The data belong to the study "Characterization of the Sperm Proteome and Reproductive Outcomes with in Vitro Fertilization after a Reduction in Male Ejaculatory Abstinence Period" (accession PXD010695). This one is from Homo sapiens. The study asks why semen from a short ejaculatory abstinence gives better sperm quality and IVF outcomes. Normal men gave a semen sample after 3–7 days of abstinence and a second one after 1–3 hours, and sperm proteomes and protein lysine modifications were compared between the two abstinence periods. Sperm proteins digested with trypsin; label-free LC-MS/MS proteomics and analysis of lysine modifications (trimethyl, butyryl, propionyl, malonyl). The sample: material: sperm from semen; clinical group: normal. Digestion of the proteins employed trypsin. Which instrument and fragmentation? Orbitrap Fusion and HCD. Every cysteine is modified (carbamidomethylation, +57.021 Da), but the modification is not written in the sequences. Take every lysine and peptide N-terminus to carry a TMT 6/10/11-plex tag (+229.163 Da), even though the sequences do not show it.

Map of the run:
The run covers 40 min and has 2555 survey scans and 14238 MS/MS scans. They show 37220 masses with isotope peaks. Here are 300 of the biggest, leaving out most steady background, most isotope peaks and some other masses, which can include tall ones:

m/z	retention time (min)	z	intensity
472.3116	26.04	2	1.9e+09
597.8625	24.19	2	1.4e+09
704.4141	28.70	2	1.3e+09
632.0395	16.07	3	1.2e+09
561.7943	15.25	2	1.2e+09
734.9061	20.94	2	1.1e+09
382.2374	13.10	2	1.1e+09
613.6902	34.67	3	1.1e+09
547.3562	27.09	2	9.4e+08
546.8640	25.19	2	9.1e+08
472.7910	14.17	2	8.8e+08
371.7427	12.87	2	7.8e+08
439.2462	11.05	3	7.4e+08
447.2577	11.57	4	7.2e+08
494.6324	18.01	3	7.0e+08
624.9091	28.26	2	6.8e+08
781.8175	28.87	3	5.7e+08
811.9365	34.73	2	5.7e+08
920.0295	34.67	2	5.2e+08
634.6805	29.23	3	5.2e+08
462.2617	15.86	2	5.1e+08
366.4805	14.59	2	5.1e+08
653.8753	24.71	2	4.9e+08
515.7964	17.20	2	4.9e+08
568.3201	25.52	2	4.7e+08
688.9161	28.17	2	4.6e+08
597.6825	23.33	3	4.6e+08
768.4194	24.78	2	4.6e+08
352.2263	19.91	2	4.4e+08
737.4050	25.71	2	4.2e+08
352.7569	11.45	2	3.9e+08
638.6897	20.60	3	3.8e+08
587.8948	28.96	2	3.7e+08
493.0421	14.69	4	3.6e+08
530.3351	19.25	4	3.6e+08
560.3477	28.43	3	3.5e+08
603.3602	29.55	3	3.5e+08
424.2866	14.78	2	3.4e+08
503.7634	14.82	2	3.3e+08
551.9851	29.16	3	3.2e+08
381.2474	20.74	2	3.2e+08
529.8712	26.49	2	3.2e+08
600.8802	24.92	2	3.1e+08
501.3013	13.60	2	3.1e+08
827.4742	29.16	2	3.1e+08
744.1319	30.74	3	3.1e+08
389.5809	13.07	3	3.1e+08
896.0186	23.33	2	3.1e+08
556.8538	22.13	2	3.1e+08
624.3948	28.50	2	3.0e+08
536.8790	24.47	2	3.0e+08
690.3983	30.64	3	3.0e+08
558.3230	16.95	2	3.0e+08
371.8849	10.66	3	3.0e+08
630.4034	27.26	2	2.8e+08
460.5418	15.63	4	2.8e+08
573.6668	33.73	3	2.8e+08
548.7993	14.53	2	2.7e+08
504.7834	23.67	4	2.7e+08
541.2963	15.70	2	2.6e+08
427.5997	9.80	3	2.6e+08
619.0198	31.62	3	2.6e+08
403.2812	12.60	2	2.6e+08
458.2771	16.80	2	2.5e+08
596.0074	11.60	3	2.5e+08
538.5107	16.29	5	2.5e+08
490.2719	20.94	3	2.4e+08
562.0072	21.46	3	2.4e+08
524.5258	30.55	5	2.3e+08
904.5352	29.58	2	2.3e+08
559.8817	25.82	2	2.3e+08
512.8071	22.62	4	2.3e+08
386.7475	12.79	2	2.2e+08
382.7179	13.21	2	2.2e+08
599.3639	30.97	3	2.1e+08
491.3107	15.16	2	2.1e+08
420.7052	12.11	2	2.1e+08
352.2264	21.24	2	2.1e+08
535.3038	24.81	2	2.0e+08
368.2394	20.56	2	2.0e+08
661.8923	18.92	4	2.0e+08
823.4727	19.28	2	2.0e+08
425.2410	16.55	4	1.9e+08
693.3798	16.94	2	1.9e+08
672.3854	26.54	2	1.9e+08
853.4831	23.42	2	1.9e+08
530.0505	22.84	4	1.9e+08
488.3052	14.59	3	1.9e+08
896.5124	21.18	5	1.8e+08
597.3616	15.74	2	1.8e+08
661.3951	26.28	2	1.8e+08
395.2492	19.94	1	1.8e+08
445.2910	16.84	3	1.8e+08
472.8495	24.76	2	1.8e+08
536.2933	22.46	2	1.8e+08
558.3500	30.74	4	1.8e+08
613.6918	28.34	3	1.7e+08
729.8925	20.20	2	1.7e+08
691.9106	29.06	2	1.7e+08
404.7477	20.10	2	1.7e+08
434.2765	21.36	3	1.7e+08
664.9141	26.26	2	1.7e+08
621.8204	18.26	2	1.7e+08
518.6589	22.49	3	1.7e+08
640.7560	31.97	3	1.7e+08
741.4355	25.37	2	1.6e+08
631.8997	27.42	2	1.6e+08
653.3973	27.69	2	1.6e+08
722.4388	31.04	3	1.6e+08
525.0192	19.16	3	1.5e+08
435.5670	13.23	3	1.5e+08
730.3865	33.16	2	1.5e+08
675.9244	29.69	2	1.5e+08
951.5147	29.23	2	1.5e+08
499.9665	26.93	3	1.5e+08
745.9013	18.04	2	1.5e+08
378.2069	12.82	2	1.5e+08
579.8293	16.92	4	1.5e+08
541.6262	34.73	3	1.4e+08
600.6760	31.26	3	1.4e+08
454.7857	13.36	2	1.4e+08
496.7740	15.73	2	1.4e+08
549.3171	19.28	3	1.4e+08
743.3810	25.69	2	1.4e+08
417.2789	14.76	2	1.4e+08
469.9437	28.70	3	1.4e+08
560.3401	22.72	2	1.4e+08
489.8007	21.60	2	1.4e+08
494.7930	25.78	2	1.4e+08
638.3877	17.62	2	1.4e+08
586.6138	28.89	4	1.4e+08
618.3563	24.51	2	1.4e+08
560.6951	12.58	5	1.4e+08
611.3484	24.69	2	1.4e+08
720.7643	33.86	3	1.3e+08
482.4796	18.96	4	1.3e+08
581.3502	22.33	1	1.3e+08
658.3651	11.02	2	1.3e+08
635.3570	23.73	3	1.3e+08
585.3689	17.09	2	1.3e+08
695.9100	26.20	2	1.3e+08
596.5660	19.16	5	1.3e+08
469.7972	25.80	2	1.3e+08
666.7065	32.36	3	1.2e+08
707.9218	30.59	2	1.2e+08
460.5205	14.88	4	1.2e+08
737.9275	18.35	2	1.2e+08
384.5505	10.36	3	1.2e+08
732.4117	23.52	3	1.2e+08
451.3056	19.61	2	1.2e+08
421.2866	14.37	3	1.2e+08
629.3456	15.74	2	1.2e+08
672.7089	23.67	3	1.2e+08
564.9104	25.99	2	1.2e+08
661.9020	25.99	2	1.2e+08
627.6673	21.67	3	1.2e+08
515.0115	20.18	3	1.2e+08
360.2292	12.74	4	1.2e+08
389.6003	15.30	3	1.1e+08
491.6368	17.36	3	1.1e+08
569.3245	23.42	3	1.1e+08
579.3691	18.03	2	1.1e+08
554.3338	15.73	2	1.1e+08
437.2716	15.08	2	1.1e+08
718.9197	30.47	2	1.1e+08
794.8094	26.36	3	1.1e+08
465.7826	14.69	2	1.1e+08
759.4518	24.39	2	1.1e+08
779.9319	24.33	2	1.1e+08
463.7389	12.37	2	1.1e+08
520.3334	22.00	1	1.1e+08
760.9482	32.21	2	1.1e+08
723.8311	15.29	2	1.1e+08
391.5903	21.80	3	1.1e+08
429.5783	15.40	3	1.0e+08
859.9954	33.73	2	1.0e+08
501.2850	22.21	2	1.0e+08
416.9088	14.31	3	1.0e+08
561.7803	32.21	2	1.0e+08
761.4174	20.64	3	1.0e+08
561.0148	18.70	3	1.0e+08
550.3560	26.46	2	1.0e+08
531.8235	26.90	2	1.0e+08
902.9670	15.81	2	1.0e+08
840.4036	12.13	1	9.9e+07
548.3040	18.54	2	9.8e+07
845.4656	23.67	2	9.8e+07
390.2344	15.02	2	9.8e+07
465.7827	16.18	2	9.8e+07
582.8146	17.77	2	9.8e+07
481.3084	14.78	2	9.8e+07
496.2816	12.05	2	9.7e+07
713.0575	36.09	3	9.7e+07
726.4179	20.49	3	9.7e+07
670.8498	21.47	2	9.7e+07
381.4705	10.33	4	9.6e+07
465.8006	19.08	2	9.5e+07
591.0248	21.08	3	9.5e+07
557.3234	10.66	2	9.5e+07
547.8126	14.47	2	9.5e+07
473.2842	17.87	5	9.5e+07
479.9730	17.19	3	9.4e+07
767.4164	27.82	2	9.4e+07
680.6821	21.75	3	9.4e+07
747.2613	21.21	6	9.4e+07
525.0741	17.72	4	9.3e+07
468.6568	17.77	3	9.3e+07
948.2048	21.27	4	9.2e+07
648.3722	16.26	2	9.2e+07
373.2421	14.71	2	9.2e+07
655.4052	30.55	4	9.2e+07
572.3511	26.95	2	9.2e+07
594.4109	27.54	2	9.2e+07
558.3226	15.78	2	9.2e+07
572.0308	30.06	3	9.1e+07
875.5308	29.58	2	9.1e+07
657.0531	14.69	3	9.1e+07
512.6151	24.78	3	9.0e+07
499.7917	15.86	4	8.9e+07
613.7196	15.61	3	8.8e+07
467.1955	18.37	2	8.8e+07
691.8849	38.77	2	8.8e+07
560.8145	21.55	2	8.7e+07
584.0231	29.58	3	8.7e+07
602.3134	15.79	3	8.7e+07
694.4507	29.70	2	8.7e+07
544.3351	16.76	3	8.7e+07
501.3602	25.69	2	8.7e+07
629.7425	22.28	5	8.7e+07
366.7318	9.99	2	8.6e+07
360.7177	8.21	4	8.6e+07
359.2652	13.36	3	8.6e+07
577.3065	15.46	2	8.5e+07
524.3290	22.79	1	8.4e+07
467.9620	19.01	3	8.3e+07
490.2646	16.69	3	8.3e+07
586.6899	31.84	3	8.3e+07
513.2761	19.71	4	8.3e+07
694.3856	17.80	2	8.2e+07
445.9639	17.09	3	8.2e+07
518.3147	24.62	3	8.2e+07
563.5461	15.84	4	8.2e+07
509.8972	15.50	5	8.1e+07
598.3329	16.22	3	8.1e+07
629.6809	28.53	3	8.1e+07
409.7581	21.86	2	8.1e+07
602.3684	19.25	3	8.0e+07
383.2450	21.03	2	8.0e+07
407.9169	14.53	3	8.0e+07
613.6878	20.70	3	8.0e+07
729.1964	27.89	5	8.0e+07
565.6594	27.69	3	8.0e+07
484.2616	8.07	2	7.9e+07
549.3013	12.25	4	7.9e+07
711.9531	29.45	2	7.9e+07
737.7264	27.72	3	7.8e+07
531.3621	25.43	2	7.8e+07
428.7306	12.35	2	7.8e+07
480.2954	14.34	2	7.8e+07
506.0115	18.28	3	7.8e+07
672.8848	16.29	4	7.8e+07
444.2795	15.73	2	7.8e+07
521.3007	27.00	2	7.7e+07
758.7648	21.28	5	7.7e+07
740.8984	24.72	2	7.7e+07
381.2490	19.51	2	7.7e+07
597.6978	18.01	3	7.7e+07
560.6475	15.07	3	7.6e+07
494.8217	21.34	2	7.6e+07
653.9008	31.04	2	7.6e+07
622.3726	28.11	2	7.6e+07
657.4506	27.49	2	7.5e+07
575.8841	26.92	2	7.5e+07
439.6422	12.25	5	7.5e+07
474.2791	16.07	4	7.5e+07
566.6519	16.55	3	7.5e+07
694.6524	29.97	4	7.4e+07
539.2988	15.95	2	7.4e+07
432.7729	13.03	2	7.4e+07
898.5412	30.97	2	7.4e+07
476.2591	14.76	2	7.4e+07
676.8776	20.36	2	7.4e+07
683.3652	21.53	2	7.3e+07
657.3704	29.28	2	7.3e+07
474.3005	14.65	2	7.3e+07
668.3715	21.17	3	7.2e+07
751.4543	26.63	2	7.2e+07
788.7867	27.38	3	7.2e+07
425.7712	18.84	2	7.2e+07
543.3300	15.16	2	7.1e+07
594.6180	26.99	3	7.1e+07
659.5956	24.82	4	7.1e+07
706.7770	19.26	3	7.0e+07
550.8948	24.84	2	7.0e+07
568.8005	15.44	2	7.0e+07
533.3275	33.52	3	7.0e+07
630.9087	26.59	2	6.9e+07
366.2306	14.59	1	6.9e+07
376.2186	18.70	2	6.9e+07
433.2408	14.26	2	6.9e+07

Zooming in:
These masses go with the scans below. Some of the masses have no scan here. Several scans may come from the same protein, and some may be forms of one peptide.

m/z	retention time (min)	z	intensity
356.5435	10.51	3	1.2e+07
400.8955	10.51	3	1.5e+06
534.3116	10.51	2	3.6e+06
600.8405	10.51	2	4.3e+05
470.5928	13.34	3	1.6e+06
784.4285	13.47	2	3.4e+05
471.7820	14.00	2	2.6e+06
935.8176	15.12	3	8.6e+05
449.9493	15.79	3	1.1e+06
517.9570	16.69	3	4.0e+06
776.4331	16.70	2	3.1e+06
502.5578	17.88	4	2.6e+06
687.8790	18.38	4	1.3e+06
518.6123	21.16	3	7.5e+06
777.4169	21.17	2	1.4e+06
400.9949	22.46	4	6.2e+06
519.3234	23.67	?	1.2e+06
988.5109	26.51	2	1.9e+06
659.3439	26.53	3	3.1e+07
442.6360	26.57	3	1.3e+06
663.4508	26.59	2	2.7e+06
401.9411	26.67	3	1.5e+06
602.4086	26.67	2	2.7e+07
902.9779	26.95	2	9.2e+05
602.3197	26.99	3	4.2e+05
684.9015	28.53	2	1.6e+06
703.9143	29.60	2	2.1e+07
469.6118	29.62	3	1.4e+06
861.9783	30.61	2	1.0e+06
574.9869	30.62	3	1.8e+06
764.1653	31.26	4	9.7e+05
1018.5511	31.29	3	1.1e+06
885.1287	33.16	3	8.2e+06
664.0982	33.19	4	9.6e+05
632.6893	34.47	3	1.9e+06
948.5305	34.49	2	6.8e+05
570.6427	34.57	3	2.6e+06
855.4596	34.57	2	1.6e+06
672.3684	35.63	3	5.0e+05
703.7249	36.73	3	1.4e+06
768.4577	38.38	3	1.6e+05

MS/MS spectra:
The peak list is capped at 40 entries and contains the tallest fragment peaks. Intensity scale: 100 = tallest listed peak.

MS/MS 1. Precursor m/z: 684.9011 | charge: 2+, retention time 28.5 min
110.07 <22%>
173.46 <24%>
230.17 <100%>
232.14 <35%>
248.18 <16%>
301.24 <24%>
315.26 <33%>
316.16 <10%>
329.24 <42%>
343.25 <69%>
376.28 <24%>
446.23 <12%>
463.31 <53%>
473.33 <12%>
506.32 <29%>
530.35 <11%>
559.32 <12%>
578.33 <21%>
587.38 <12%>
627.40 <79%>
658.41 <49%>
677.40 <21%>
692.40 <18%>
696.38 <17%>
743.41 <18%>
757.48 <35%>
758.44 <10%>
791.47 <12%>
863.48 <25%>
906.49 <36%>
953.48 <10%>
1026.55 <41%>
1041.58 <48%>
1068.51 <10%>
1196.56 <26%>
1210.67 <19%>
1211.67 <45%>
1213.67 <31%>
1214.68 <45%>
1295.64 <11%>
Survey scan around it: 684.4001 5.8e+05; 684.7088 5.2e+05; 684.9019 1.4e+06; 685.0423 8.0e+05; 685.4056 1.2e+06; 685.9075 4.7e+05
Proposed sequence: LYWVDSK, very high
Peak annotations:
376.28 y1
463.31 y2
578.33 y3
677.40 y4
863.48 y5
1026.55 y6
343.25 b1
506.32 b2
692.40 b3
791.47 b4
906.49 b5
315.26 a1
230.17 cleaved tag
Probably mixed in: VPWMPPGK [z=2] - y3 530.35, y4 627.40, b4 743.41, y5 758.44, y7 1041.58

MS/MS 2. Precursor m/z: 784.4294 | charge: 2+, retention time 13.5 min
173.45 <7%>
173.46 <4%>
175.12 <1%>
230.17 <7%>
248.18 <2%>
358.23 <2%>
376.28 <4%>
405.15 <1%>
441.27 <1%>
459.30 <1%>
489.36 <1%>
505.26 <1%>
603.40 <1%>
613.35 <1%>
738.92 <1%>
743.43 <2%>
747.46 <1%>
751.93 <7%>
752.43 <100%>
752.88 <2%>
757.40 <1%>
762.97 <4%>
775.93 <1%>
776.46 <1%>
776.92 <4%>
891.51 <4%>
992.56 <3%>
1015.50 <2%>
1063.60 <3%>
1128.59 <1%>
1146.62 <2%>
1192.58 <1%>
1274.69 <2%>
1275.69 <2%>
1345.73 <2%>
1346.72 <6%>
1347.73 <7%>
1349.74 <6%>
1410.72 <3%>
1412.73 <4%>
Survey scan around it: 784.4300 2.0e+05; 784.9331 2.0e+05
Proposed sequence: GAM[+15.9949]ATGSGSNLK, high
Peak annotations:
376.28 y1
489.36 y2
603.40 y3
747.46 y5
891.51 y7
992.56 y8
1063.60 y9
358.23 b2
505.26 b3
1192.58 b11
441.27 b3-CH4SO
613.35 b5-CH4SO
757.40 b7-CH4SO
1015.50 b10-CH4SO
1128.59 b11-CH4SO
752.43 prec-CH4SO++
230.17 cleaved tag

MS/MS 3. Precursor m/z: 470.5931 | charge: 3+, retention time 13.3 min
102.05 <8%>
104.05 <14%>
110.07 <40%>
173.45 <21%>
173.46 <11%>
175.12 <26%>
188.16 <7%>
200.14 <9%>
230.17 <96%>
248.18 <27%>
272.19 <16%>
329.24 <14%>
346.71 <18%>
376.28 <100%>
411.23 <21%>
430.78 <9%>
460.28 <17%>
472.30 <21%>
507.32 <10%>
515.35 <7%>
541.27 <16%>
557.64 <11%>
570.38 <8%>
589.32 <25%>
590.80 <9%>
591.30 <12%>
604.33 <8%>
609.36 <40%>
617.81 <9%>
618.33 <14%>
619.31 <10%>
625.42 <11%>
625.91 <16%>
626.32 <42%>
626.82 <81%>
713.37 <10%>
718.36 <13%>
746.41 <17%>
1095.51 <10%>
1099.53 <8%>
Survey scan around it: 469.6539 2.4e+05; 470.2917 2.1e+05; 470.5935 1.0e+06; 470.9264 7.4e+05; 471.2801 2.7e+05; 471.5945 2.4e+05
Proposed sequence: VMEECKR, very high
Peak annotations:
175.12 y1
346.71 y3++
411.23 y4++
541.27 y6++
329.24 b1
460.28 b2
589.32 b3
718.36 b4
618.33 b6++
515.35 y2-NH3
102.05 immonium E
104.05 immonium M
230.17 cleaved tag

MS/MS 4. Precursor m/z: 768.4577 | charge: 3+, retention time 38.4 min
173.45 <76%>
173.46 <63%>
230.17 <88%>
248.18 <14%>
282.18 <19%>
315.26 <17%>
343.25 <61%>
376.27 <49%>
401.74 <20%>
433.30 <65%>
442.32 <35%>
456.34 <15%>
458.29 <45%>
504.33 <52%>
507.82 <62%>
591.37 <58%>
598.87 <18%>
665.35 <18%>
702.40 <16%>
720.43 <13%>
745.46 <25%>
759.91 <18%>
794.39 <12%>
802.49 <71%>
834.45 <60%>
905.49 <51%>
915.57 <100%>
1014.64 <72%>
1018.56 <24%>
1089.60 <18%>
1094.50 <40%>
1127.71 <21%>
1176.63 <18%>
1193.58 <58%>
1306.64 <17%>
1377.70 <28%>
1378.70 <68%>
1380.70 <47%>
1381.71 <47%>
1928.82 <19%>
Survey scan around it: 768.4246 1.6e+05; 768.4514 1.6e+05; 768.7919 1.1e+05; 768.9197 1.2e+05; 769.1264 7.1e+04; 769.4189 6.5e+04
Proposed sequence: SLTTLGLVISALADQSAGK, very high
Peak annotations:
376.27 y1
433.30 y2
504.33 y3
591.37 y4
834.45 y6
905.49 y7
1018.56 y8
1089.60 y9
1176.63 y10
745.46 b5
802.49 b6
915.57 b7
1014.64 b8
1127.71 b9
702.40 y5-NH3
230.17 cleaved tag
Probably mixed in: IVGGWECEK [z=2] - b2 442.32, y3 665.35, y4 794.39, y7 1094.50, y8 1193.58

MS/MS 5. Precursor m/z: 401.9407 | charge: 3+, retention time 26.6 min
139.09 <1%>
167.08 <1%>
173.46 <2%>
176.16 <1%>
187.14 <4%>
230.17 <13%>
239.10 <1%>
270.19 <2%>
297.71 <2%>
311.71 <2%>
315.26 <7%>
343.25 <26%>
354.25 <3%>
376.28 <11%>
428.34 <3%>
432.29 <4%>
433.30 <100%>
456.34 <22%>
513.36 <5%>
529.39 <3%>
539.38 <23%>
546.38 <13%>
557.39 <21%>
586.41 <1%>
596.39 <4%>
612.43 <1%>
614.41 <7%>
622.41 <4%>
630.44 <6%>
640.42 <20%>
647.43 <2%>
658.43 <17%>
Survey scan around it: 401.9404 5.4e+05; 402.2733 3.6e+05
Proposed sequence: LLTTIGK, high
Peak annotations:
376.28 y1
433.30 y2
546.38 y3
647.43 y4
343.25 b1
456.34 b2
557.39 b3
658.43 b4
539.38 b3-H2O
640.42 b4-H2O
315.26 a1
428.34 a2
529.39 a3
630.44 a4
230.17 cleaved tag

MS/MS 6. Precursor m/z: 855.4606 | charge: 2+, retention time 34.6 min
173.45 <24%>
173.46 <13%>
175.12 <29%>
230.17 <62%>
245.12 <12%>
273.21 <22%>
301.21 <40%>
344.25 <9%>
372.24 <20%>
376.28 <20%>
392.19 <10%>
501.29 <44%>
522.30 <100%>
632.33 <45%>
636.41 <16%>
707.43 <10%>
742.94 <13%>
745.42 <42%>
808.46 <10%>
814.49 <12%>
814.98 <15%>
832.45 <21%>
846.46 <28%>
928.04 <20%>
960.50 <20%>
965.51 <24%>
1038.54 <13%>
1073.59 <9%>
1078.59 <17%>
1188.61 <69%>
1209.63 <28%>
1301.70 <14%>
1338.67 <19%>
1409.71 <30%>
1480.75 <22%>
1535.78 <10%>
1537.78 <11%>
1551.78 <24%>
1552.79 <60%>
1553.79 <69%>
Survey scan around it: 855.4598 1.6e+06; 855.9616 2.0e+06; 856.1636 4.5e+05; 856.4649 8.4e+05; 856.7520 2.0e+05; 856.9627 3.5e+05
Proposed sequence: AAEMLSQLDLFSR, very high
Peak annotations:
175.12 y1
522.30 y4
965.51 y8
1078.59 y9
1209.63 y10
1338.67 y11
1409.71 y12
301.21 b1
372.24 b2
501.29 b3
632.33 b4
745.42 b5
832.45 b6
960.50 b7
1073.59 b8
1188.61 b9
1301.70 b10
245.12 y2-NH3
392.19 y3-NH3
273.21 a1
344.25 a2
846.46 prec-H2O++
230.17 cleaved tag

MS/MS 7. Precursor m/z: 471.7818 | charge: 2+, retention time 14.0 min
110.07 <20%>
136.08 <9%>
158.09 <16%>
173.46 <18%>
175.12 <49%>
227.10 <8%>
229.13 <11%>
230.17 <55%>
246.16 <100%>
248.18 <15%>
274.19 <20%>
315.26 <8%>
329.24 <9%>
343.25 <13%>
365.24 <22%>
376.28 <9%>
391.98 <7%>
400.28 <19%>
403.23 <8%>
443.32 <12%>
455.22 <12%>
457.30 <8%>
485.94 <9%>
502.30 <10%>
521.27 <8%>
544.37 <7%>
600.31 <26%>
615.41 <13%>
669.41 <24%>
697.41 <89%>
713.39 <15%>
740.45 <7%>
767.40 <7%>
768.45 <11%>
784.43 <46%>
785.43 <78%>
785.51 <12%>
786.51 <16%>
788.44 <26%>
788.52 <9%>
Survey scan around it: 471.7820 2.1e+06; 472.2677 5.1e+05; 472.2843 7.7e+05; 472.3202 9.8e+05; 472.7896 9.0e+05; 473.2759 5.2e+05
Proposed sequence: LGAPEAR, high
Peak annotations:
175.12 y1
246.16 y2
600.31 y6
343.25 b1
400.28 b2
697.41 b5
768.45 b6
158.09 y1-NH3
229.13 y2-NH3
455.22 y4-NH3
315.26 a1
443.32 a3
669.41 a5
740.45 a6
227.10 int. PE
230.17 cleaved tag

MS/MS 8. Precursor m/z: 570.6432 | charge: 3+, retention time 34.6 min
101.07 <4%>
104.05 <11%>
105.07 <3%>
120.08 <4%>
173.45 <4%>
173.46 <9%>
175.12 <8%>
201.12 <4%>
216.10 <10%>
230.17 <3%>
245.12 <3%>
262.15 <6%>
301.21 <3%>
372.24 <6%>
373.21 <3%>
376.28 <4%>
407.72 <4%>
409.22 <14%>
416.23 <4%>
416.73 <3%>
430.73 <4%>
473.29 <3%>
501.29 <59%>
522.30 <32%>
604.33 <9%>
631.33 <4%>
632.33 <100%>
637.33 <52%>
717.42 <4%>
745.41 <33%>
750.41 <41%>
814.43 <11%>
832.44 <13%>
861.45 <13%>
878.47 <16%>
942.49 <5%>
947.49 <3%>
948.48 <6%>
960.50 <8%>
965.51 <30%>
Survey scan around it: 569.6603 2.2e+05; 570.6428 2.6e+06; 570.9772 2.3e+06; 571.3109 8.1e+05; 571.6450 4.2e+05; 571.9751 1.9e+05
The same neutral mass as scan 6, in a different charge state and at about the same time. Shared peaks include that scan's b3, b4, b5, b6, b7, y1, y4 and y8.
Proposed sequence: AAEMLSQLDLFSR, very high
Peak annotations:
175.12 y1
262.15 y2
409.22 y3
522.30 y4
637.33 y5
750.41 y6
878.47 y7
965.51 y8
301.21 b1
372.24 b2
501.29 b3
632.33 b4
745.41 b5
832.44 b6
960.50 b7
245.12 y2-NH3
861.45 y7-NH3
430.73 y7-H2O++
947.49 y8-H2O
948.48 y8-NH3
814.43 b6-H2O
942.49 b7-H2O
473.29 a3
604.33 a4
717.42 a5
201.12 int. LS
216.10 int. SQ
101.07 immonium Q
104.05 immonium M
120.08 immonium F
230.17 cleaved tag

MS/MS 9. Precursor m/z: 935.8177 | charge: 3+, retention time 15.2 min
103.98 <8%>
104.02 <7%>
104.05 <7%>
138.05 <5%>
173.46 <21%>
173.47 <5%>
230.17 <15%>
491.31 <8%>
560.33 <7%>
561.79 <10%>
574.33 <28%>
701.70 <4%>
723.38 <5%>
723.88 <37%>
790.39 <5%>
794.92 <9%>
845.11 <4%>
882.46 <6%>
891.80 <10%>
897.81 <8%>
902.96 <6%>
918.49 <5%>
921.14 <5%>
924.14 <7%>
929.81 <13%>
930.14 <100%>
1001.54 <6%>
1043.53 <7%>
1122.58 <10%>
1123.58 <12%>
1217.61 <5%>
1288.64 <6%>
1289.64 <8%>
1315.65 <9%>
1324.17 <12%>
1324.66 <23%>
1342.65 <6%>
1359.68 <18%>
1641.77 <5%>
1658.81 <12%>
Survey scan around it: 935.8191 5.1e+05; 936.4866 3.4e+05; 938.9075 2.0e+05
Proposed sequence: GSSGGSGAKPSDAASEAARPATSTLN, low
Peak annotations:
1001.54 y10
1217.61 y12
1288.64 y13
1359.68 y14
1658.81 y17
790.39 b8
574.33 b9++
723.88 b12++
794.92 b14++
902.96 b16++
1342.65 y14-NH3
1641.77 y17-NH3
1043.53 b19-NH3++
929.81 prec-H2O+++
930.14 prec-NH3+++
230.17 cleaved tag
1289.64 y13 13C

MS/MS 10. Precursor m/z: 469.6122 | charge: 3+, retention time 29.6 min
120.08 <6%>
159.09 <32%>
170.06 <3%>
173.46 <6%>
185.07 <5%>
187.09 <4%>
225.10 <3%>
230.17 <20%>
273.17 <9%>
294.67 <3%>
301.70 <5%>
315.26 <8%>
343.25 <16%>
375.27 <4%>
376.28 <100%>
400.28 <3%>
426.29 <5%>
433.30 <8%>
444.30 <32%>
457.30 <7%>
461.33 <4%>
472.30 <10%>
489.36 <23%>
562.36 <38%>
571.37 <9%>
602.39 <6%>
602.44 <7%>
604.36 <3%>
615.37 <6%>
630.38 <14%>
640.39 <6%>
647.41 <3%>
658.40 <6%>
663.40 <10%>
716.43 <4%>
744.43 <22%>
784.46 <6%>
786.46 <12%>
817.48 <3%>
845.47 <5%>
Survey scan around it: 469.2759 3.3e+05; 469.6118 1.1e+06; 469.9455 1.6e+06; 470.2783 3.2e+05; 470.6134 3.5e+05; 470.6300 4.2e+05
Proposed sequence: ITWNTWK, very high
Peak annotations:
376.28 y1
562.36 y2
663.40 y3
343.25 b1
444.30 b2
630.38 b3
744.43 b4
845.47 b5
273.17 y2-NH3++
426.29 b2-H2O
315.26 a1
602.39 a3
716.43 a4
817.48 a5
159.09 immonium W
230.17 cleaved tag

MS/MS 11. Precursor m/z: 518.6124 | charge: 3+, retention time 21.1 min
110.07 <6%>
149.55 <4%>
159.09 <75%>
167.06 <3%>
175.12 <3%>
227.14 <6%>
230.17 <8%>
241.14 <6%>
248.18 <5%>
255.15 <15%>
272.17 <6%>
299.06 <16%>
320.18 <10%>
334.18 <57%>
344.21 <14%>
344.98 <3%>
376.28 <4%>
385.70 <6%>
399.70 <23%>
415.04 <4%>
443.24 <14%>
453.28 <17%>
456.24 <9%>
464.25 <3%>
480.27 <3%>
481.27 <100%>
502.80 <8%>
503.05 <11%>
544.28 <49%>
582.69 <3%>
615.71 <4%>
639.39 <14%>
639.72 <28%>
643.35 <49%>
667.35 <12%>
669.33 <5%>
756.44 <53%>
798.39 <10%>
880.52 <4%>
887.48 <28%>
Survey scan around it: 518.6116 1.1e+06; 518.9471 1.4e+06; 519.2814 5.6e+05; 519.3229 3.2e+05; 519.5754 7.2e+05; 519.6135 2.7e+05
Proposed sequence: NHWMLVTGNPR, very high
Peak annotations:
175.12 y1
272.17 y2
443.24 y4
544.28 y5
643.35 y6
756.44 y7
887.48 y8
344.21 b1
481.27 b2
241.14 b2++
667.35 b3
334.18 b3++
798.39 b4
399.70 b4++
456.24 b5++
255.15 y2-NH3
464.25 b2-NH3
453.28 a2
110.07 immonium H
159.09 immonium W
230.17 cleaved tag

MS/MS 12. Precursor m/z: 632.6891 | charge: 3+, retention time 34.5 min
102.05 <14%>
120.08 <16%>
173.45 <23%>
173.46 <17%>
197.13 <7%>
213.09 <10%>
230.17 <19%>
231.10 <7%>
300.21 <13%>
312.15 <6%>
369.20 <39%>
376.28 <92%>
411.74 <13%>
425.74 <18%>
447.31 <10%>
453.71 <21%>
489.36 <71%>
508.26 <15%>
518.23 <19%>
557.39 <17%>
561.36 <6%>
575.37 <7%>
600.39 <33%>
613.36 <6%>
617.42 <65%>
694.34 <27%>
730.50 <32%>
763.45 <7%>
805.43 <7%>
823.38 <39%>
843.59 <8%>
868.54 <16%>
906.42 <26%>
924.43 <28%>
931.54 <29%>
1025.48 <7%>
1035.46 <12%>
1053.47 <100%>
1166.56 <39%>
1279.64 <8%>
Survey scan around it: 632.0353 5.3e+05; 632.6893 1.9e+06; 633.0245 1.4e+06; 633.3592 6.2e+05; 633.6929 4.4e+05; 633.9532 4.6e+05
Proposed sequence: DYWETELLQLK, very high
Peak annotations:
376.28 y1
489.36 y2
617.42 y3
730.50 y4
843.59 y5
508.26 b2
694.34 b3
823.38 b4
924.43 b5
1053.47 b6
1166.56 b7
1279.64 b8
600.39 y3-NH3
906.42 b5-H2O
1035.46 b6-H2O
1025.48 a6
213.09 int. ET-H2O
231.10 int. ET
102.05 immonium E
230.17 cleaved tag

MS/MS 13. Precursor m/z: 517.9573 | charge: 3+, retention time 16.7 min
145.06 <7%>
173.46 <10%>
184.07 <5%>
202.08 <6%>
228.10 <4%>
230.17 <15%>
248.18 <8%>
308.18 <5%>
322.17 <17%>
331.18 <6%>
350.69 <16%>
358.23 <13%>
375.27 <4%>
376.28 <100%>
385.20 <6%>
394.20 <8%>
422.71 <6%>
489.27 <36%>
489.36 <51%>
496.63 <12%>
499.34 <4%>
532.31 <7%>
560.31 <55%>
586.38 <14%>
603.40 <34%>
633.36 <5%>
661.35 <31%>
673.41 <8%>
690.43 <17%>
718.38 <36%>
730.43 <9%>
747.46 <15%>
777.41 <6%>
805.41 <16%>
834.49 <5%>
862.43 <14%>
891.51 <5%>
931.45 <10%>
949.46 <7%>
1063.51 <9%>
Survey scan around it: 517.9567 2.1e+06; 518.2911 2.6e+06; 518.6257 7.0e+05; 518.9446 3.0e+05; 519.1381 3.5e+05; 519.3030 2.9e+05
Compared with scan 2, the neutral mass is about 15.99 Da lighter. The peaks in common include scan 2's b2, y1, y2, y3, y5 and y7. Moved by the same mass: scan 2's b3 to 489.27.
Proposed sequence: GAMATGSGSNLK, very high
Peak annotations:
376.28 y1
489.36 y2
603.40 y3
690.43 y4
747.46 y5
834.49 y6
891.51 y7
358.23 b2
489.27 b3
560.31 b4
661.35 b5
718.38 b6
805.41 b7
862.43 b8
949.46 b9
1063.51 b10
586.38 y3-NH3
673.41 y4-NH3
730.43 y5-NH3
931.45 b9-H2O
532.31 a4
633.36 a5
777.41 a7
145.06 int. GS
184.07 int. SN-H2O
202.08 int. SN
230.17 cleaved tag

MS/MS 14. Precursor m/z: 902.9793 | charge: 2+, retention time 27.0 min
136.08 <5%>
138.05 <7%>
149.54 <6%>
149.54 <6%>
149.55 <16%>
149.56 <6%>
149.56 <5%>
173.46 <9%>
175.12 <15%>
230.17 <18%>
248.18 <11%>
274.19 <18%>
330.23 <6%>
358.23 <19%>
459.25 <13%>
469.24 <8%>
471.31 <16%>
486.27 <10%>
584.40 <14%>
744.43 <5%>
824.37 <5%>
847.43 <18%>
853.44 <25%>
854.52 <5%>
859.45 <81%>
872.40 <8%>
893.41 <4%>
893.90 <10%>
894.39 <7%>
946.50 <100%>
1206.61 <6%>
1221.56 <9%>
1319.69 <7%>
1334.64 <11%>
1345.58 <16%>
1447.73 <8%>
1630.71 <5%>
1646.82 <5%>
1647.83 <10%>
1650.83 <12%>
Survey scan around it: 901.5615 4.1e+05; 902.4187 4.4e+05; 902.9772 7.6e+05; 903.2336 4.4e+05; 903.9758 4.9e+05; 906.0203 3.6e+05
Proposed sequence: QLICDPSYIPDRV, very high
Peak annotations:
274.19 y2
486.27 y4
946.50 y8
1221.56 y10
1334.64 y11
1447.73 y12
358.23 b1
471.31 b2
584.40 b3
744.43 b4
859.45 b5
1206.61 b8
1319.69 b9
469.24 y4-NH3
330.23 a1
136.08 immonium Y
230.17 cleaved tag

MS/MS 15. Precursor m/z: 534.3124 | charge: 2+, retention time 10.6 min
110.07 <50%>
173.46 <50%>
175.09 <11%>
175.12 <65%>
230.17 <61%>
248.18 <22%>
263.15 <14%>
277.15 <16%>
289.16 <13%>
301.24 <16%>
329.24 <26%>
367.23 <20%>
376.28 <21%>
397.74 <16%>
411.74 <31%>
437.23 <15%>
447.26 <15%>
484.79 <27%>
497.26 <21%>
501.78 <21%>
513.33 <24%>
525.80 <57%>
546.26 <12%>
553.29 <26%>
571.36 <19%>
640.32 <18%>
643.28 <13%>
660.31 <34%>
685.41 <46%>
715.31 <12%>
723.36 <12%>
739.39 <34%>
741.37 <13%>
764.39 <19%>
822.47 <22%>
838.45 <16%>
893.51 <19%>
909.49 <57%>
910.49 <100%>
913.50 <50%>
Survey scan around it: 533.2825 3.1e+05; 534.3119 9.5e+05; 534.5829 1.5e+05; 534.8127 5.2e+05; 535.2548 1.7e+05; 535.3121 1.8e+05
Proposed sequence: VLENHAR, high
Peak annotations:
175.12 y1
497.26 y4
739.39 y6
329.24 b1
571.36 b3
685.41 b4
822.47 b5
411.74 b5++
893.51 b6
447.26 b6++
301.24 a1
525.80 prec-NH3++
110.07 immonium H
230.17 cleaved tag

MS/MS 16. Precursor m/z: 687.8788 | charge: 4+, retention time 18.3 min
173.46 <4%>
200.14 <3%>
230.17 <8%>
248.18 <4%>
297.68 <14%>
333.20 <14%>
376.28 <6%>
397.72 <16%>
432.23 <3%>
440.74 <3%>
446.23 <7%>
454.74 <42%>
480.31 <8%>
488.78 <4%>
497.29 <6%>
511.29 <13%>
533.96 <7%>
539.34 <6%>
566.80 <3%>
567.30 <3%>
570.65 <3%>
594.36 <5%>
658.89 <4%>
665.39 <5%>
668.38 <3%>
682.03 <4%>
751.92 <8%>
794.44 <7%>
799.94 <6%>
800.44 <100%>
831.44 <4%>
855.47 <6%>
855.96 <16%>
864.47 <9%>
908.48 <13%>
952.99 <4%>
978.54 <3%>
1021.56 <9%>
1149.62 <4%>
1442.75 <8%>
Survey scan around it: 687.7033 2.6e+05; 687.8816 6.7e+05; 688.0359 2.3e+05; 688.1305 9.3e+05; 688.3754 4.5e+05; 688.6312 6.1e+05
Proposed sequence: IHNAENIQPGEQKYEYK, very high
Peak annotations:
376.28 y1
539.34 y2
668.38 y3
831.44 y4
658.89 y6++
751.92 y8++
800.44 y9++
533.96 y9+++
864.47 y10++
480.31 b2
594.36 b3
297.68 b3++
665.39 b4
333.20 b4++
794.44 b5
397.72 b5++
908.48 b6
454.74 b6++
1021.56 b7
511.29 b7++
1149.62 b8
855.47 y10-H2O++
855.96 y10-NH3++
446.23 b6-NH3++
566.80 b8-NH3++
230.17 cleaved tag
567.30 b8-NH3++ 13C

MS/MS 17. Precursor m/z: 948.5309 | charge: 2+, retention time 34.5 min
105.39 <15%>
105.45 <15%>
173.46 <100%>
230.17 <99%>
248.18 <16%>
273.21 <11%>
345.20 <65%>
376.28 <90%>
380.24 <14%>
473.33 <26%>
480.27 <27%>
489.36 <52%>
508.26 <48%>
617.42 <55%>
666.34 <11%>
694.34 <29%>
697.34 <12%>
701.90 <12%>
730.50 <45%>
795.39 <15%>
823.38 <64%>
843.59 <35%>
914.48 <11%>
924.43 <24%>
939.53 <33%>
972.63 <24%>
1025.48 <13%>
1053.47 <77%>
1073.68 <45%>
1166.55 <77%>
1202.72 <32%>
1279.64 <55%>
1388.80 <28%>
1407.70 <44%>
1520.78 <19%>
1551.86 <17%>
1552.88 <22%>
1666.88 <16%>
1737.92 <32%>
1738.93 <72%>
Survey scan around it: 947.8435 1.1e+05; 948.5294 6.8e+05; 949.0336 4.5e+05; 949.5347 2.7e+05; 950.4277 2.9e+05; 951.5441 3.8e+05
The same neutral mass as scan 12, in a different charge state and at about the same time. Recurring here: that scan's b6, b7, b8, y1, y2, y3, y4 and y5.
Proposed sequence: DYWETELLQLK, very high
Peak annotations:
376.28 y1
489.36 y2
617.42 y3
730.50 y4
843.59 y5
972.63 y6
1073.68 y7
1202.72 y8
1388.80 y9
1551.86 y10
345.20 b1
508.26 b2
694.34 b3
823.38 b4
924.43 b5
1053.47 b6
1166.55 b7
1279.64 b8
1407.70 b9
1520.78 b10
480.27 a2
666.34 a3
795.39 a4
1025.48 a6
939.53 prec-H2O++
230.17 cleaved tag
1552.88 y10 13C

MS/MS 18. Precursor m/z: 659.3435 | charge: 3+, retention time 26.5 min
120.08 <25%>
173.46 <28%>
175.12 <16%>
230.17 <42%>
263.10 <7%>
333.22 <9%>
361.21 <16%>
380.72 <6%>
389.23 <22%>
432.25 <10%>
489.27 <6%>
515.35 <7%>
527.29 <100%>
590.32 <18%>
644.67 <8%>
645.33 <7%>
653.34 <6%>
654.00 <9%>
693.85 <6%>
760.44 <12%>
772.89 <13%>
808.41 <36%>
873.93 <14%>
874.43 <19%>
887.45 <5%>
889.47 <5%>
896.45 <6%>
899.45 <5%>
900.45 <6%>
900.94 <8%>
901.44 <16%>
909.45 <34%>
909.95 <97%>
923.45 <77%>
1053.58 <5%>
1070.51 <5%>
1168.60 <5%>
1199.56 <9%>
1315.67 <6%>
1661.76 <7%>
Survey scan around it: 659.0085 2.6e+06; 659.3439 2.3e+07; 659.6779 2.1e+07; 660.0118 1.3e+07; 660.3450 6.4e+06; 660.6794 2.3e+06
Proposed sequence: MAGTAFDFENMKR, very high
Peak annotations:
175.12 y1
389.23 y4++
1053.58 y6
527.29 y6++
1168.60 y7
1315.67 y8
693.85 y9++
772.89 y11++
361.21 b1
432.25 b2
489.27 b3
590.32 b4
923.45 b7
1070.51 b8
1199.56 b9
515.35 y2-NH3
760.44 y4-NH3
380.72 y4-NH3++
889.47 y5-NH3
333.22 a1
653.34 prec-H2O+++
263.10 int. FD
120.08 immonium F
230.17 cleaved tag

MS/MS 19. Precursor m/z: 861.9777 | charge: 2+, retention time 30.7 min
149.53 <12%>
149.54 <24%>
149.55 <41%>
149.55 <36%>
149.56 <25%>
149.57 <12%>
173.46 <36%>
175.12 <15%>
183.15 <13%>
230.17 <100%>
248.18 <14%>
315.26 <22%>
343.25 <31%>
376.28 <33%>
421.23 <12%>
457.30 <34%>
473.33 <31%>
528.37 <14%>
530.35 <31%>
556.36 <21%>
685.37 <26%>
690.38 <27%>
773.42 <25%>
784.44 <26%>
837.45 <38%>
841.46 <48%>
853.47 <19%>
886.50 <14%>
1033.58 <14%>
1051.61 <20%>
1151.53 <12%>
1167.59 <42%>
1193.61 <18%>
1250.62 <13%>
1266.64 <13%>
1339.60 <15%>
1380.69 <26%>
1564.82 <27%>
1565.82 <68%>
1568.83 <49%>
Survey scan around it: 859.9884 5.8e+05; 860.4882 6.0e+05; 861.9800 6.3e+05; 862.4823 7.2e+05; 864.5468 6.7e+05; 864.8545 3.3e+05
Proposed sequence: INVGCIFCGPK, very high
Peak annotations:
376.28 y1
473.33 y2
530.35 y3
690.38 y4
837.45 y5
1167.59 y8
1266.64 y9
1380.69 y10
343.25 b1
457.30 b2
556.36 b3
773.42 b5
886.50 b6
1033.58 b7
1193.61 b8
1250.62 b9
315.26 a1
528.37 a3
853.47 prec-NH3++
230.17 cleaved tag

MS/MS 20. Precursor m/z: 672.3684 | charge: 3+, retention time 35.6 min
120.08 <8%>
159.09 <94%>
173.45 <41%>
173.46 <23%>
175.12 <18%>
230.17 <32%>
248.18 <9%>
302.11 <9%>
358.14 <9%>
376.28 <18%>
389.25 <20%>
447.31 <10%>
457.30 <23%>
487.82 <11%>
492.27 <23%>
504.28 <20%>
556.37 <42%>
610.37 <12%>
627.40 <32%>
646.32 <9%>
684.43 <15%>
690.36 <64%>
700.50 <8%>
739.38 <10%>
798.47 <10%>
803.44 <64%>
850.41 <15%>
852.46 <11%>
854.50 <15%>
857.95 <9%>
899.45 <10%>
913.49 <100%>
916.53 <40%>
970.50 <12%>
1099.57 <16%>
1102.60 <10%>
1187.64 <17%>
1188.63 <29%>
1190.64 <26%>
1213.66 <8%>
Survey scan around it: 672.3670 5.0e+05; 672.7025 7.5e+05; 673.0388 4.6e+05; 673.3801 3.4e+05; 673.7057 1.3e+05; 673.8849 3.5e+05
Proposed sequence: VGAVAGNDWLIWDITR, very high
Peak annotations:
175.12 y1
389.25 y3
504.28 y4
690.36 y5
803.44 y6
916.53 y7
1102.60 y8
457.30 b3
556.37 b4
627.40 b5
684.43 b6
798.47 b7
913.49 b8
1099.57 b9
302.11 int. DW
358.14 int. AGND
159.09 immonium W
230.17 cleaved tag

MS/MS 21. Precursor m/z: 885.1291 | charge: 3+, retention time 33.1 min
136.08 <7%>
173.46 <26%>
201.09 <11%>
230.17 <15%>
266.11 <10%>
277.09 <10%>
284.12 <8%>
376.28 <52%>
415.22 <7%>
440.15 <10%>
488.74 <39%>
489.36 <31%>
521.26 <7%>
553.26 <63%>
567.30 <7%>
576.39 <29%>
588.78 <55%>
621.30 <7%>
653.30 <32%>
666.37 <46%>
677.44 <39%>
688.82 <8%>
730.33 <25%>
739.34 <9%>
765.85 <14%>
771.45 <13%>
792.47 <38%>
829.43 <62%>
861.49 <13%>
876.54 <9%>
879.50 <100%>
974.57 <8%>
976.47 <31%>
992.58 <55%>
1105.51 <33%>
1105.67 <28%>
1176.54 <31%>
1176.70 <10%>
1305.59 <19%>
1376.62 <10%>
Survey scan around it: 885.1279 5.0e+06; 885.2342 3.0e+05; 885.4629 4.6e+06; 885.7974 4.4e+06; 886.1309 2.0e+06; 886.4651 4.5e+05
Proposed sequence: YSSVYM[+15.9949]EAEATALLSDTSLK, very high
Peak annotations:
376.28 y1
489.36 y2
576.39 y3
677.44 y4
792.47 y5
879.50 y6
992.58 y7
1105.67 y8
1176.70 y9
567.30 b3
666.37 b4
829.43 b5
976.47 b6
1105.51 b7
1176.54 b8
1305.59 b9
1376.62 b10
861.49 y6-H2O
974.57 y7-H2O
201.09 int. EA
277.09 int. M[+15.9949]E
440.15 int. YM[+15.9949]E
136.08 immonium Y
230.17 cleaved tag

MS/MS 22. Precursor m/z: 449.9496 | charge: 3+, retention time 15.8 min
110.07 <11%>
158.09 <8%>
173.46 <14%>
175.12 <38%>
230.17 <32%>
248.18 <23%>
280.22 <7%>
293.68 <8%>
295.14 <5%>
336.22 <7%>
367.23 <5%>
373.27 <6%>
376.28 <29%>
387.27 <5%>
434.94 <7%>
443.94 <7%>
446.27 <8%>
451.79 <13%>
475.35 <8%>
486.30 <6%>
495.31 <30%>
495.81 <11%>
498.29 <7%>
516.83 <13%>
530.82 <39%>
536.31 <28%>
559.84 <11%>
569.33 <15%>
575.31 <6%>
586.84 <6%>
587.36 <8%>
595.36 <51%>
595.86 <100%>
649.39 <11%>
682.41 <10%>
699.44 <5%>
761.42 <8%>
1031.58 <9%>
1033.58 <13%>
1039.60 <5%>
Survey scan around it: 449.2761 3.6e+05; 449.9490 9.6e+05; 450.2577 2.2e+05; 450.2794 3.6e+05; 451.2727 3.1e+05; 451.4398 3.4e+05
Proposed sequence: KSVESALR, very high
Peak annotations:
175.12 y1
446.27 y4
575.31 y5
761.42 y7
387.27 b3++
451.79 b4++
495.31 b5++
530.82 b6++
587.36 b7++
158.09 y1-NH3
486.30 b5-H2O++
443.94 prec-H2O+++
230.17 cleaved tag

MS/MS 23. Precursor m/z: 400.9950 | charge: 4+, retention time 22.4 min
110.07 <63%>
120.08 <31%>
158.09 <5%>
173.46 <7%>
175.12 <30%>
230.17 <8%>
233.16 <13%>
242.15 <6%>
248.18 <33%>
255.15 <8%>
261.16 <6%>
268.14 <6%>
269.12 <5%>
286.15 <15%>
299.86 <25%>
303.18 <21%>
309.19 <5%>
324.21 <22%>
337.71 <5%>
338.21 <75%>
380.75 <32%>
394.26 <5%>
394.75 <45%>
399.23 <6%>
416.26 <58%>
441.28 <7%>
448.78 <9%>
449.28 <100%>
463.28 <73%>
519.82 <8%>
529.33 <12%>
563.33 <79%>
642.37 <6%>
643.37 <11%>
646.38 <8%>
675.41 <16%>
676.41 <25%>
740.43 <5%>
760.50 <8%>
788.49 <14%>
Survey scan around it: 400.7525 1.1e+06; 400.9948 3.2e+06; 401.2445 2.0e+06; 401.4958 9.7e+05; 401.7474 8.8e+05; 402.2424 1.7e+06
Proposed sequence: no peptide assigned

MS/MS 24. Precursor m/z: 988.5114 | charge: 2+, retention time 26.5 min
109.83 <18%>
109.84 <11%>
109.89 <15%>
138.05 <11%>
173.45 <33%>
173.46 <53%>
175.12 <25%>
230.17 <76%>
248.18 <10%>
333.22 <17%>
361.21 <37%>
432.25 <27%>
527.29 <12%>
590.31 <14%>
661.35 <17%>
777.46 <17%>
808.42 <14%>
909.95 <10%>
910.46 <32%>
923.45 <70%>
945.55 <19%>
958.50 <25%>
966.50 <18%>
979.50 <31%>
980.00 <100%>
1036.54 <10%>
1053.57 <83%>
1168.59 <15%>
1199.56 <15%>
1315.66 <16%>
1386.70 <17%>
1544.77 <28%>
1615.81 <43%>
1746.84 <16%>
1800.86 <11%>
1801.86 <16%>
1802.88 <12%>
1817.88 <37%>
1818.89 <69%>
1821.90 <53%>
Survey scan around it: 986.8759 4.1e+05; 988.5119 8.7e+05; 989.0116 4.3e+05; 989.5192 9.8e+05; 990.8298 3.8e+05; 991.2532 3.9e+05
Same neutral mass as scan 18, in a different charge state and at about the same time. The peaks in common include that scan's b4, b7, b9, y1, y6, y6++, y7 and y8.
Proposed sequence: MAGTAFDFENMKR, very high
Peak annotations:
175.12 y1
777.46 y4
1053.57 y6
527.29 y6++
1168.59 y7
1315.66 y8
1386.70 y9
1544.77 y11
1615.81 y12
361.21 b1
432.25 b2
590.31 b4
661.35 b5
808.42 b6
923.45 b7
1199.56 b9
1036.54 y6-NH3
333.22 a1
979.50 prec-H2O++
980.00 prec-NH3++
230.17 cleaved tag

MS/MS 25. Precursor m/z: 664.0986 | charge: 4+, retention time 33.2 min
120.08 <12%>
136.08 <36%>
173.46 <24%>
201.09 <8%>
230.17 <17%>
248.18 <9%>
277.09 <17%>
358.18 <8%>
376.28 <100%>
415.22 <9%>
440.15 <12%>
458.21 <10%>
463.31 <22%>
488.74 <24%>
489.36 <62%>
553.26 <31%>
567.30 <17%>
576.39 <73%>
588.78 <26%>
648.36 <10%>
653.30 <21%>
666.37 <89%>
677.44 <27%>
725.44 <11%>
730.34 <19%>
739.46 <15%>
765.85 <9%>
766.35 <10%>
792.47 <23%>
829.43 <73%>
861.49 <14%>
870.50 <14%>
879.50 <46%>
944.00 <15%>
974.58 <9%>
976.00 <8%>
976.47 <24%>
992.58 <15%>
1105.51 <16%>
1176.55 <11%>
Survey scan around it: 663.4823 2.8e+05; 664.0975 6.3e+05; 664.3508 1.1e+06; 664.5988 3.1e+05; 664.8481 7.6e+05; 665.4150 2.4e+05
The same neutral mass as scan 21, in a different charge state and at about the same time. Shared peaks include that scan's b8, y1, y2, y3, y4, y5, y6 and y7.
Proposed sequence: YSSVYM[+15.9949]EAEATALLSDTSLK, very high
Peak annotations:
376.28 y1
489.36 y2
576.39 y3
677.44 y4
792.47 y5
879.50 y6
992.58 y7
567.30 b3
666.37 b4
829.43 b5
976.47 b6
1105.51 b7
1176.55 b8
861.49 y6-H2O
974.58 y7-H2O
648.36 b4-H2O
201.09 int. EA
277.09 int. M[+15.9949]E
440.15 int. YM[+15.9949]E
136.08 immonium Y
230.17 cleaved tag

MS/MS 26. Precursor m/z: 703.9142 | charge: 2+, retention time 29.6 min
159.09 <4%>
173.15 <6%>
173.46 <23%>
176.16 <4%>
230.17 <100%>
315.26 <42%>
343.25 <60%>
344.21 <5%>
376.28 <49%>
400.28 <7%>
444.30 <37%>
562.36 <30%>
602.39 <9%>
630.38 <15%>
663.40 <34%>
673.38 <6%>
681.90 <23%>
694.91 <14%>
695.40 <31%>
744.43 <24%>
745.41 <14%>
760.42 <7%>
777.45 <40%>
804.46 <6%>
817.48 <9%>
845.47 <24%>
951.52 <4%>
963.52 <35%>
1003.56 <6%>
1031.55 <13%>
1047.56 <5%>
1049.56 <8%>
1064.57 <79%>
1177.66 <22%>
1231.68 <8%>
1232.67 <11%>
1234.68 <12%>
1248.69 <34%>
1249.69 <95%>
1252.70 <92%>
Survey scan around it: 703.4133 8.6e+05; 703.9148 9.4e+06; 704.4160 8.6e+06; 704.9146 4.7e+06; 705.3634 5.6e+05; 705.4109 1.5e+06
Same neutral mass as scan 10, in a different charge state and at about the same time. Shared peaks include that scan's b1, b2, b3, b4, b5, y1, y2 and y3.
Proposed sequence: ITWNTWK, very high
Peak annotations:
376.28 y1
562.36 y2
663.40 y3
777.45 y4
963.52 y5
1064.57 y6
343.25 b1
444.30 b2
630.38 b3
744.43 b4
845.47 b5
1031.55 b6
760.42 y4-NH3
315.26 a1
602.39 a3
817.48 a5
1003.56 a6
694.91 prec-H2O++
695.40 prec-NH3++
159.09 immonium W
230.17 cleaved tag

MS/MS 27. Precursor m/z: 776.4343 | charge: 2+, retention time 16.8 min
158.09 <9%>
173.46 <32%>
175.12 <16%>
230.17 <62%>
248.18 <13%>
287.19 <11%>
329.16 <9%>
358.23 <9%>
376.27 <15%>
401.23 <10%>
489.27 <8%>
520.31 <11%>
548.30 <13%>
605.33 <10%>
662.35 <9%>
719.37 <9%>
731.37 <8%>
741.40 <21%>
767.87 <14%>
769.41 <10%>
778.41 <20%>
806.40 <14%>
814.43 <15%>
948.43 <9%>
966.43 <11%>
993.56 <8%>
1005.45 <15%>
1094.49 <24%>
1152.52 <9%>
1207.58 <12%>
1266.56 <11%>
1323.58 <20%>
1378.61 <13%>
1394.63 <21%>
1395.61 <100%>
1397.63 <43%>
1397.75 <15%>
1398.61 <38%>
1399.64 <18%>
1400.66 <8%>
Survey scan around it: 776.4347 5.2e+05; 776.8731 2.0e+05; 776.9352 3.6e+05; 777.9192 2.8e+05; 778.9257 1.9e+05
The same neutral mass as scan 13, at another charge and at about the same time. The peaks in common include that scan's b2, b3 and y1.
Proposed sequence: GAMATGSGSNLK, high
Peak annotations:
376.27 y1
287.19 b1
358.23 b2
489.27 b3
230.17 cleaved tag

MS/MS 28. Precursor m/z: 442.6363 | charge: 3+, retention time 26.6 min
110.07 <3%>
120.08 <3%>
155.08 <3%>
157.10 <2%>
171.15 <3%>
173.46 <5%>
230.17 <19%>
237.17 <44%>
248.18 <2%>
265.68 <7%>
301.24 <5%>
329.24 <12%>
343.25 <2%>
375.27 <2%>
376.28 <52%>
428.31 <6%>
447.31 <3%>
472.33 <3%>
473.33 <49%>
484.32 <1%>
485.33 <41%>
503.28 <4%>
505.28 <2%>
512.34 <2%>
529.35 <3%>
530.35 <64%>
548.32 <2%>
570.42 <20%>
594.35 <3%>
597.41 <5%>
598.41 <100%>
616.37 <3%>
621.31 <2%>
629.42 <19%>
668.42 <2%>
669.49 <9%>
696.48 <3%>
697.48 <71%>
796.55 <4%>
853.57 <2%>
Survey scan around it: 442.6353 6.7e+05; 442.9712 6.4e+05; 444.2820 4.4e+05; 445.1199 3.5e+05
Proposed sequence: VVGLVVGPK, very high
Peak annotations:
376.28 y1
473.33 y2
237.17 y2++
530.35 y3
265.68 y3++
629.42 y4
329.24 b1
428.31 b2
485.33 b3
598.41 b4
697.48 b5
796.55 b6
853.57 b7
512.34 y3-H2O
301.24 a1
570.42 a4
669.49 a5
155.08 int. GP
157.10 int. VG
230.17 cleaved tag

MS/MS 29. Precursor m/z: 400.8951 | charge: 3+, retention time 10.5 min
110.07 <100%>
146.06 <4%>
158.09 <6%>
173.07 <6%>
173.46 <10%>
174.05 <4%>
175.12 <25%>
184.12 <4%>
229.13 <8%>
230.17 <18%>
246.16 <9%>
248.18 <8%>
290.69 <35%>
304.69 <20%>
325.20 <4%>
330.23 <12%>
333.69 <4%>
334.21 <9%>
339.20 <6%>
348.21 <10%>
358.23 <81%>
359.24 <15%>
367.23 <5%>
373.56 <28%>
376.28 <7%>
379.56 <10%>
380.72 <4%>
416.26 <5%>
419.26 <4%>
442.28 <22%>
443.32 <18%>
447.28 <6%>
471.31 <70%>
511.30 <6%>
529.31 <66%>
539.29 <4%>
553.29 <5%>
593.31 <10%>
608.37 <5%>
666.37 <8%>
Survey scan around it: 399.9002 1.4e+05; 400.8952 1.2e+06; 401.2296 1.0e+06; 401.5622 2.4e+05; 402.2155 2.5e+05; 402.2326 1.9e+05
Proposed sequence: QIHSM[+15.9949]IAR, very high
Peak annotations:
175.12 y1
246.16 y2
359.24 y3
593.31 y5
358.23 b1
471.31 b2
608.37 b3
304.69 b3++
348.21 b4++
158.09 y1-NH3
229.13 y2-NH3
442.28 y4-CH4SO
529.31 y5-CH4SO
666.37 y6-CH4SO
339.20 b4-H2O++
330.23 a1
443.32 a2
379.56 prec-CH4SO+++
110.07 immonium H
230.17 cleaved tag

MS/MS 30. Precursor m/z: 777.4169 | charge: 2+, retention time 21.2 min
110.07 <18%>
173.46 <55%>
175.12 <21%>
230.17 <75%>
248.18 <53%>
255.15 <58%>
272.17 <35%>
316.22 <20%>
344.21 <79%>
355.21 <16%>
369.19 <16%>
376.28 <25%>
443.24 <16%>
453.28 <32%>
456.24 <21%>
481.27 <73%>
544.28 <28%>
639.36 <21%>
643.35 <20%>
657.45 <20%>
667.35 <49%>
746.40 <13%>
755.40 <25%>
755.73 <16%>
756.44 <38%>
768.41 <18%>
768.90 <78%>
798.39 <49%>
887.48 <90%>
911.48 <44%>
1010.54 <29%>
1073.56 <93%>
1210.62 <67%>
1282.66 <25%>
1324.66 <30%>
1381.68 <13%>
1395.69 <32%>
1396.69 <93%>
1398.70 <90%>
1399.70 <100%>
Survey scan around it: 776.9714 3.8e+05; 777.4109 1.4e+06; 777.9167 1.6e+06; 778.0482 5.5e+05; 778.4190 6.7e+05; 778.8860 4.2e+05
The same neutral mass as scan 11, in a different charge state and at about the same time. The peaks in common include that scan's b5++, y1, y2, y4, y5, y6, y7 and y8.
Proposed sequence: NHWMLVTGNPR, very high
Peak annotations:
175.12 y1
272.17 y2
443.24 y4
544.28 y5
643.35 y6
756.44 y7
887.48 y8
1073.56 y9
1210.62 y10
344.21 b1
481.27 b2
667.35 b3
798.39 b4
911.48 b5
456.24 b5++
1010.54 b6
1282.66 b9
255.15 y2-NH3
369.19 y3-NH3
316.22 a1
453.28 a2
639.36 a3
768.41 prec-H2O++
768.90 prec-NH3++
110.07 immonium H
230.17 cleaved tag

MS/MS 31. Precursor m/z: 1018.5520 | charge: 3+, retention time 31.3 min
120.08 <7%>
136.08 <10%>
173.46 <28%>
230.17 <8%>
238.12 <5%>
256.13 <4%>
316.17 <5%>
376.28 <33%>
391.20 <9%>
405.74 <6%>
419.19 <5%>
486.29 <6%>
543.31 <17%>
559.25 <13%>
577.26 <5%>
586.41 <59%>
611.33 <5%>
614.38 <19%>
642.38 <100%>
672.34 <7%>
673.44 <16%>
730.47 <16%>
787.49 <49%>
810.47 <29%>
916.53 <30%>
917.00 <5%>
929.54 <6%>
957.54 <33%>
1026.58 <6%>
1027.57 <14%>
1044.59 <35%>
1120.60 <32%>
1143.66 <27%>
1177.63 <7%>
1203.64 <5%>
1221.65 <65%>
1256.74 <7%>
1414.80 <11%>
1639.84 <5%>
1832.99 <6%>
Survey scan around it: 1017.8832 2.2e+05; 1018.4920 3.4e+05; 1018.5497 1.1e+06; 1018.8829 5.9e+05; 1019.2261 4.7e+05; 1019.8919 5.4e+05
Proposed sequence: AGGAGVPAFYTPTGYGTLVQEGGSPIK, very high
Peak annotations:
376.28 y1
586.41 y3
673.44 y4
730.47 y5
787.49 y6
916.53 y7
1044.59 y8
1143.66 y9
1256.74 y10
1414.80 y12
1832.99 y16
917.00 y16++
486.29 b4
543.31 b5
642.38 b6
810.47 b8
957.54 b9
1120.60 b10
1221.65 b11
1639.84 b15
1026.58 y8-H2O
1027.57 y8-NH3
1203.64 b11-H2O
614.38 a6
929.54 a9
238.12 int. PTG-H2O
256.13 int. PTG
316.17 int. PAF
419.19 int. PTGY
577.26 int. PTGYGT
120.08 immonium F
136.08 immonium Y
230.17 cleaved tag

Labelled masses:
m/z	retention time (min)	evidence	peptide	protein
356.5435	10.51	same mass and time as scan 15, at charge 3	VLENHAR	SEC31A
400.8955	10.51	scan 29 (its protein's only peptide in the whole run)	QIHSM[+15.9949]IAR	SEMA3C (rests on one peptide)
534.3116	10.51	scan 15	VLENHAR	SEC31A
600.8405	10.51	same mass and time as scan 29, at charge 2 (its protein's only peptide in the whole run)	QIHSM[+15.9949]IAR	SEMA3C (rests on one peptide)
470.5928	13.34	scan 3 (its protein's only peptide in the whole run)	VMEECKR	VAPB (rests on one peptide)
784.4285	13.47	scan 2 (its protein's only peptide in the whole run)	GAM[+15.9949]ATGSGSNLK	FAM209B (rests on one peptide)
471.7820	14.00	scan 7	LGAPEAR	KIF13B
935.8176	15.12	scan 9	GSSGGSGAKPSDAASEAARPATSTLN (uncertain)	EIF4G1, if the peptide is right
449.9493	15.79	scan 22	KSVESALR	ROCK2
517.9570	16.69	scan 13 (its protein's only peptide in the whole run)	GAMATGSGSNLK	FAM209B (rests on one peptide)
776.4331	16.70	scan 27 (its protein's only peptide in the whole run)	GAMATGSGSNLK	FAM209B (rests on one peptide)
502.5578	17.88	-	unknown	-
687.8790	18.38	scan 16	IHNAENIQPGEQKYEYK	EIF4G1
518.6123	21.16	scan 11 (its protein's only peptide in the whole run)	NHWMLVTGNPR	CFAP161 (rests on one peptide)
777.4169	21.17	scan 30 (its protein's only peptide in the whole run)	NHWMLVTGNPR	CFAP161 (rests on one peptide)
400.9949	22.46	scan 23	unknown	-
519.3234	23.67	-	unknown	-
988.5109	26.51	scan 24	MAGTAFDFENMKR	GDI1
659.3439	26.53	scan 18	MAGTAFDFENMKR	GDI1
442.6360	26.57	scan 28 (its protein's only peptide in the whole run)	VVGLVVGPK	MEX3D (or a close relative) (rests on one peptide)
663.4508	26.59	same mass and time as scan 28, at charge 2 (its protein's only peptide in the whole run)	VVGLVVGPK	MEX3D (or a close relative) (rests on one peptide)
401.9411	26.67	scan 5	LLTTIGK	EIF4G1 (or a close relative)
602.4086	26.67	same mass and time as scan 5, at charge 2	LLTTIGK	EIF4G1 (or a close relative)
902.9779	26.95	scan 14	QLICDPSYIPDRV	GDI1
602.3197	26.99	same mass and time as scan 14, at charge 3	QLICDPSYIPDRV	GDI1
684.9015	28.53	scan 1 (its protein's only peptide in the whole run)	LYWVDSK	LRP8 (or a close relative) (rests on one peptide)
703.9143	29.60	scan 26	ITWNTWK	NIF3L1
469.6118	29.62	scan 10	ITWNTWK	NIF3L1
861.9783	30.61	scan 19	INVGCIFCGPK	HBS1L
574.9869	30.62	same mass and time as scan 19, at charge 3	INVGCIFCGPK	HBS1L
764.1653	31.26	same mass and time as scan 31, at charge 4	AGGAGVPAFYTPTGYGTLVQEGGSPIK	OXCT1
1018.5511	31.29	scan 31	AGGAGVPAFYTPTGYGTLVQEGGSPIK	OXCT1
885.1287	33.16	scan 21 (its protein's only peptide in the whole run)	YSSVYM[+15.9949]EAEATALLSDTSLK	CABYR (rests on one peptide)
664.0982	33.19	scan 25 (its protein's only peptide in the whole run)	YSSVYM[+15.9949]EAEATALLSDTSLK	CABYR (rests on one peptide)
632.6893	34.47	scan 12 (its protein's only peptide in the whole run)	DYWETELLQLK	CALCOCO2 (rests on one peptide)
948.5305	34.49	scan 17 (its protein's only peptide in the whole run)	DYWETELLQLK	CALCOCO2 (rests on one peptide)
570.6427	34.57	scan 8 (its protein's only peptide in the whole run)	AAEMLSQLDLFSR	IGBP1 (rests on one peptide)
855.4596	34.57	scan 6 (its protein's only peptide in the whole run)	AAEMLSQLDLFSR	IGBP1 (rests on one peptide)
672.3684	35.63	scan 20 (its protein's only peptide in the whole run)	VGAVAGNDWLIWDITR	NUP37 (rests on one peptide)
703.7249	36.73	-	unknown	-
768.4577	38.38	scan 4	SLTTLGLVISALADQSAGK	KIF13B

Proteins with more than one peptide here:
- Scans 4 and 7: 2 peptides of Kinesin-like protein KIF13B (KIF13B, Q9NQT8). These scans cover residues 279-297 and 1783-1789 of its 1826 residues.
- Scans 5 and 16: 2 peptides of Eukaryotic translation initiation factor 4 gamma 1 (EIF4G1, Q04637). These scans cover residues 581-597 and 938-944 of its 1599 residues. 1 of the peptides could also come from a close relative. Scan 9 may belong here too.
- Scans 14, 18 and 24: 2 peptides of Rab GDP dissociation inhibitor alpha (GDI1, P31150). These scans cover residues 279-291 and 424-436 of its 447 residues.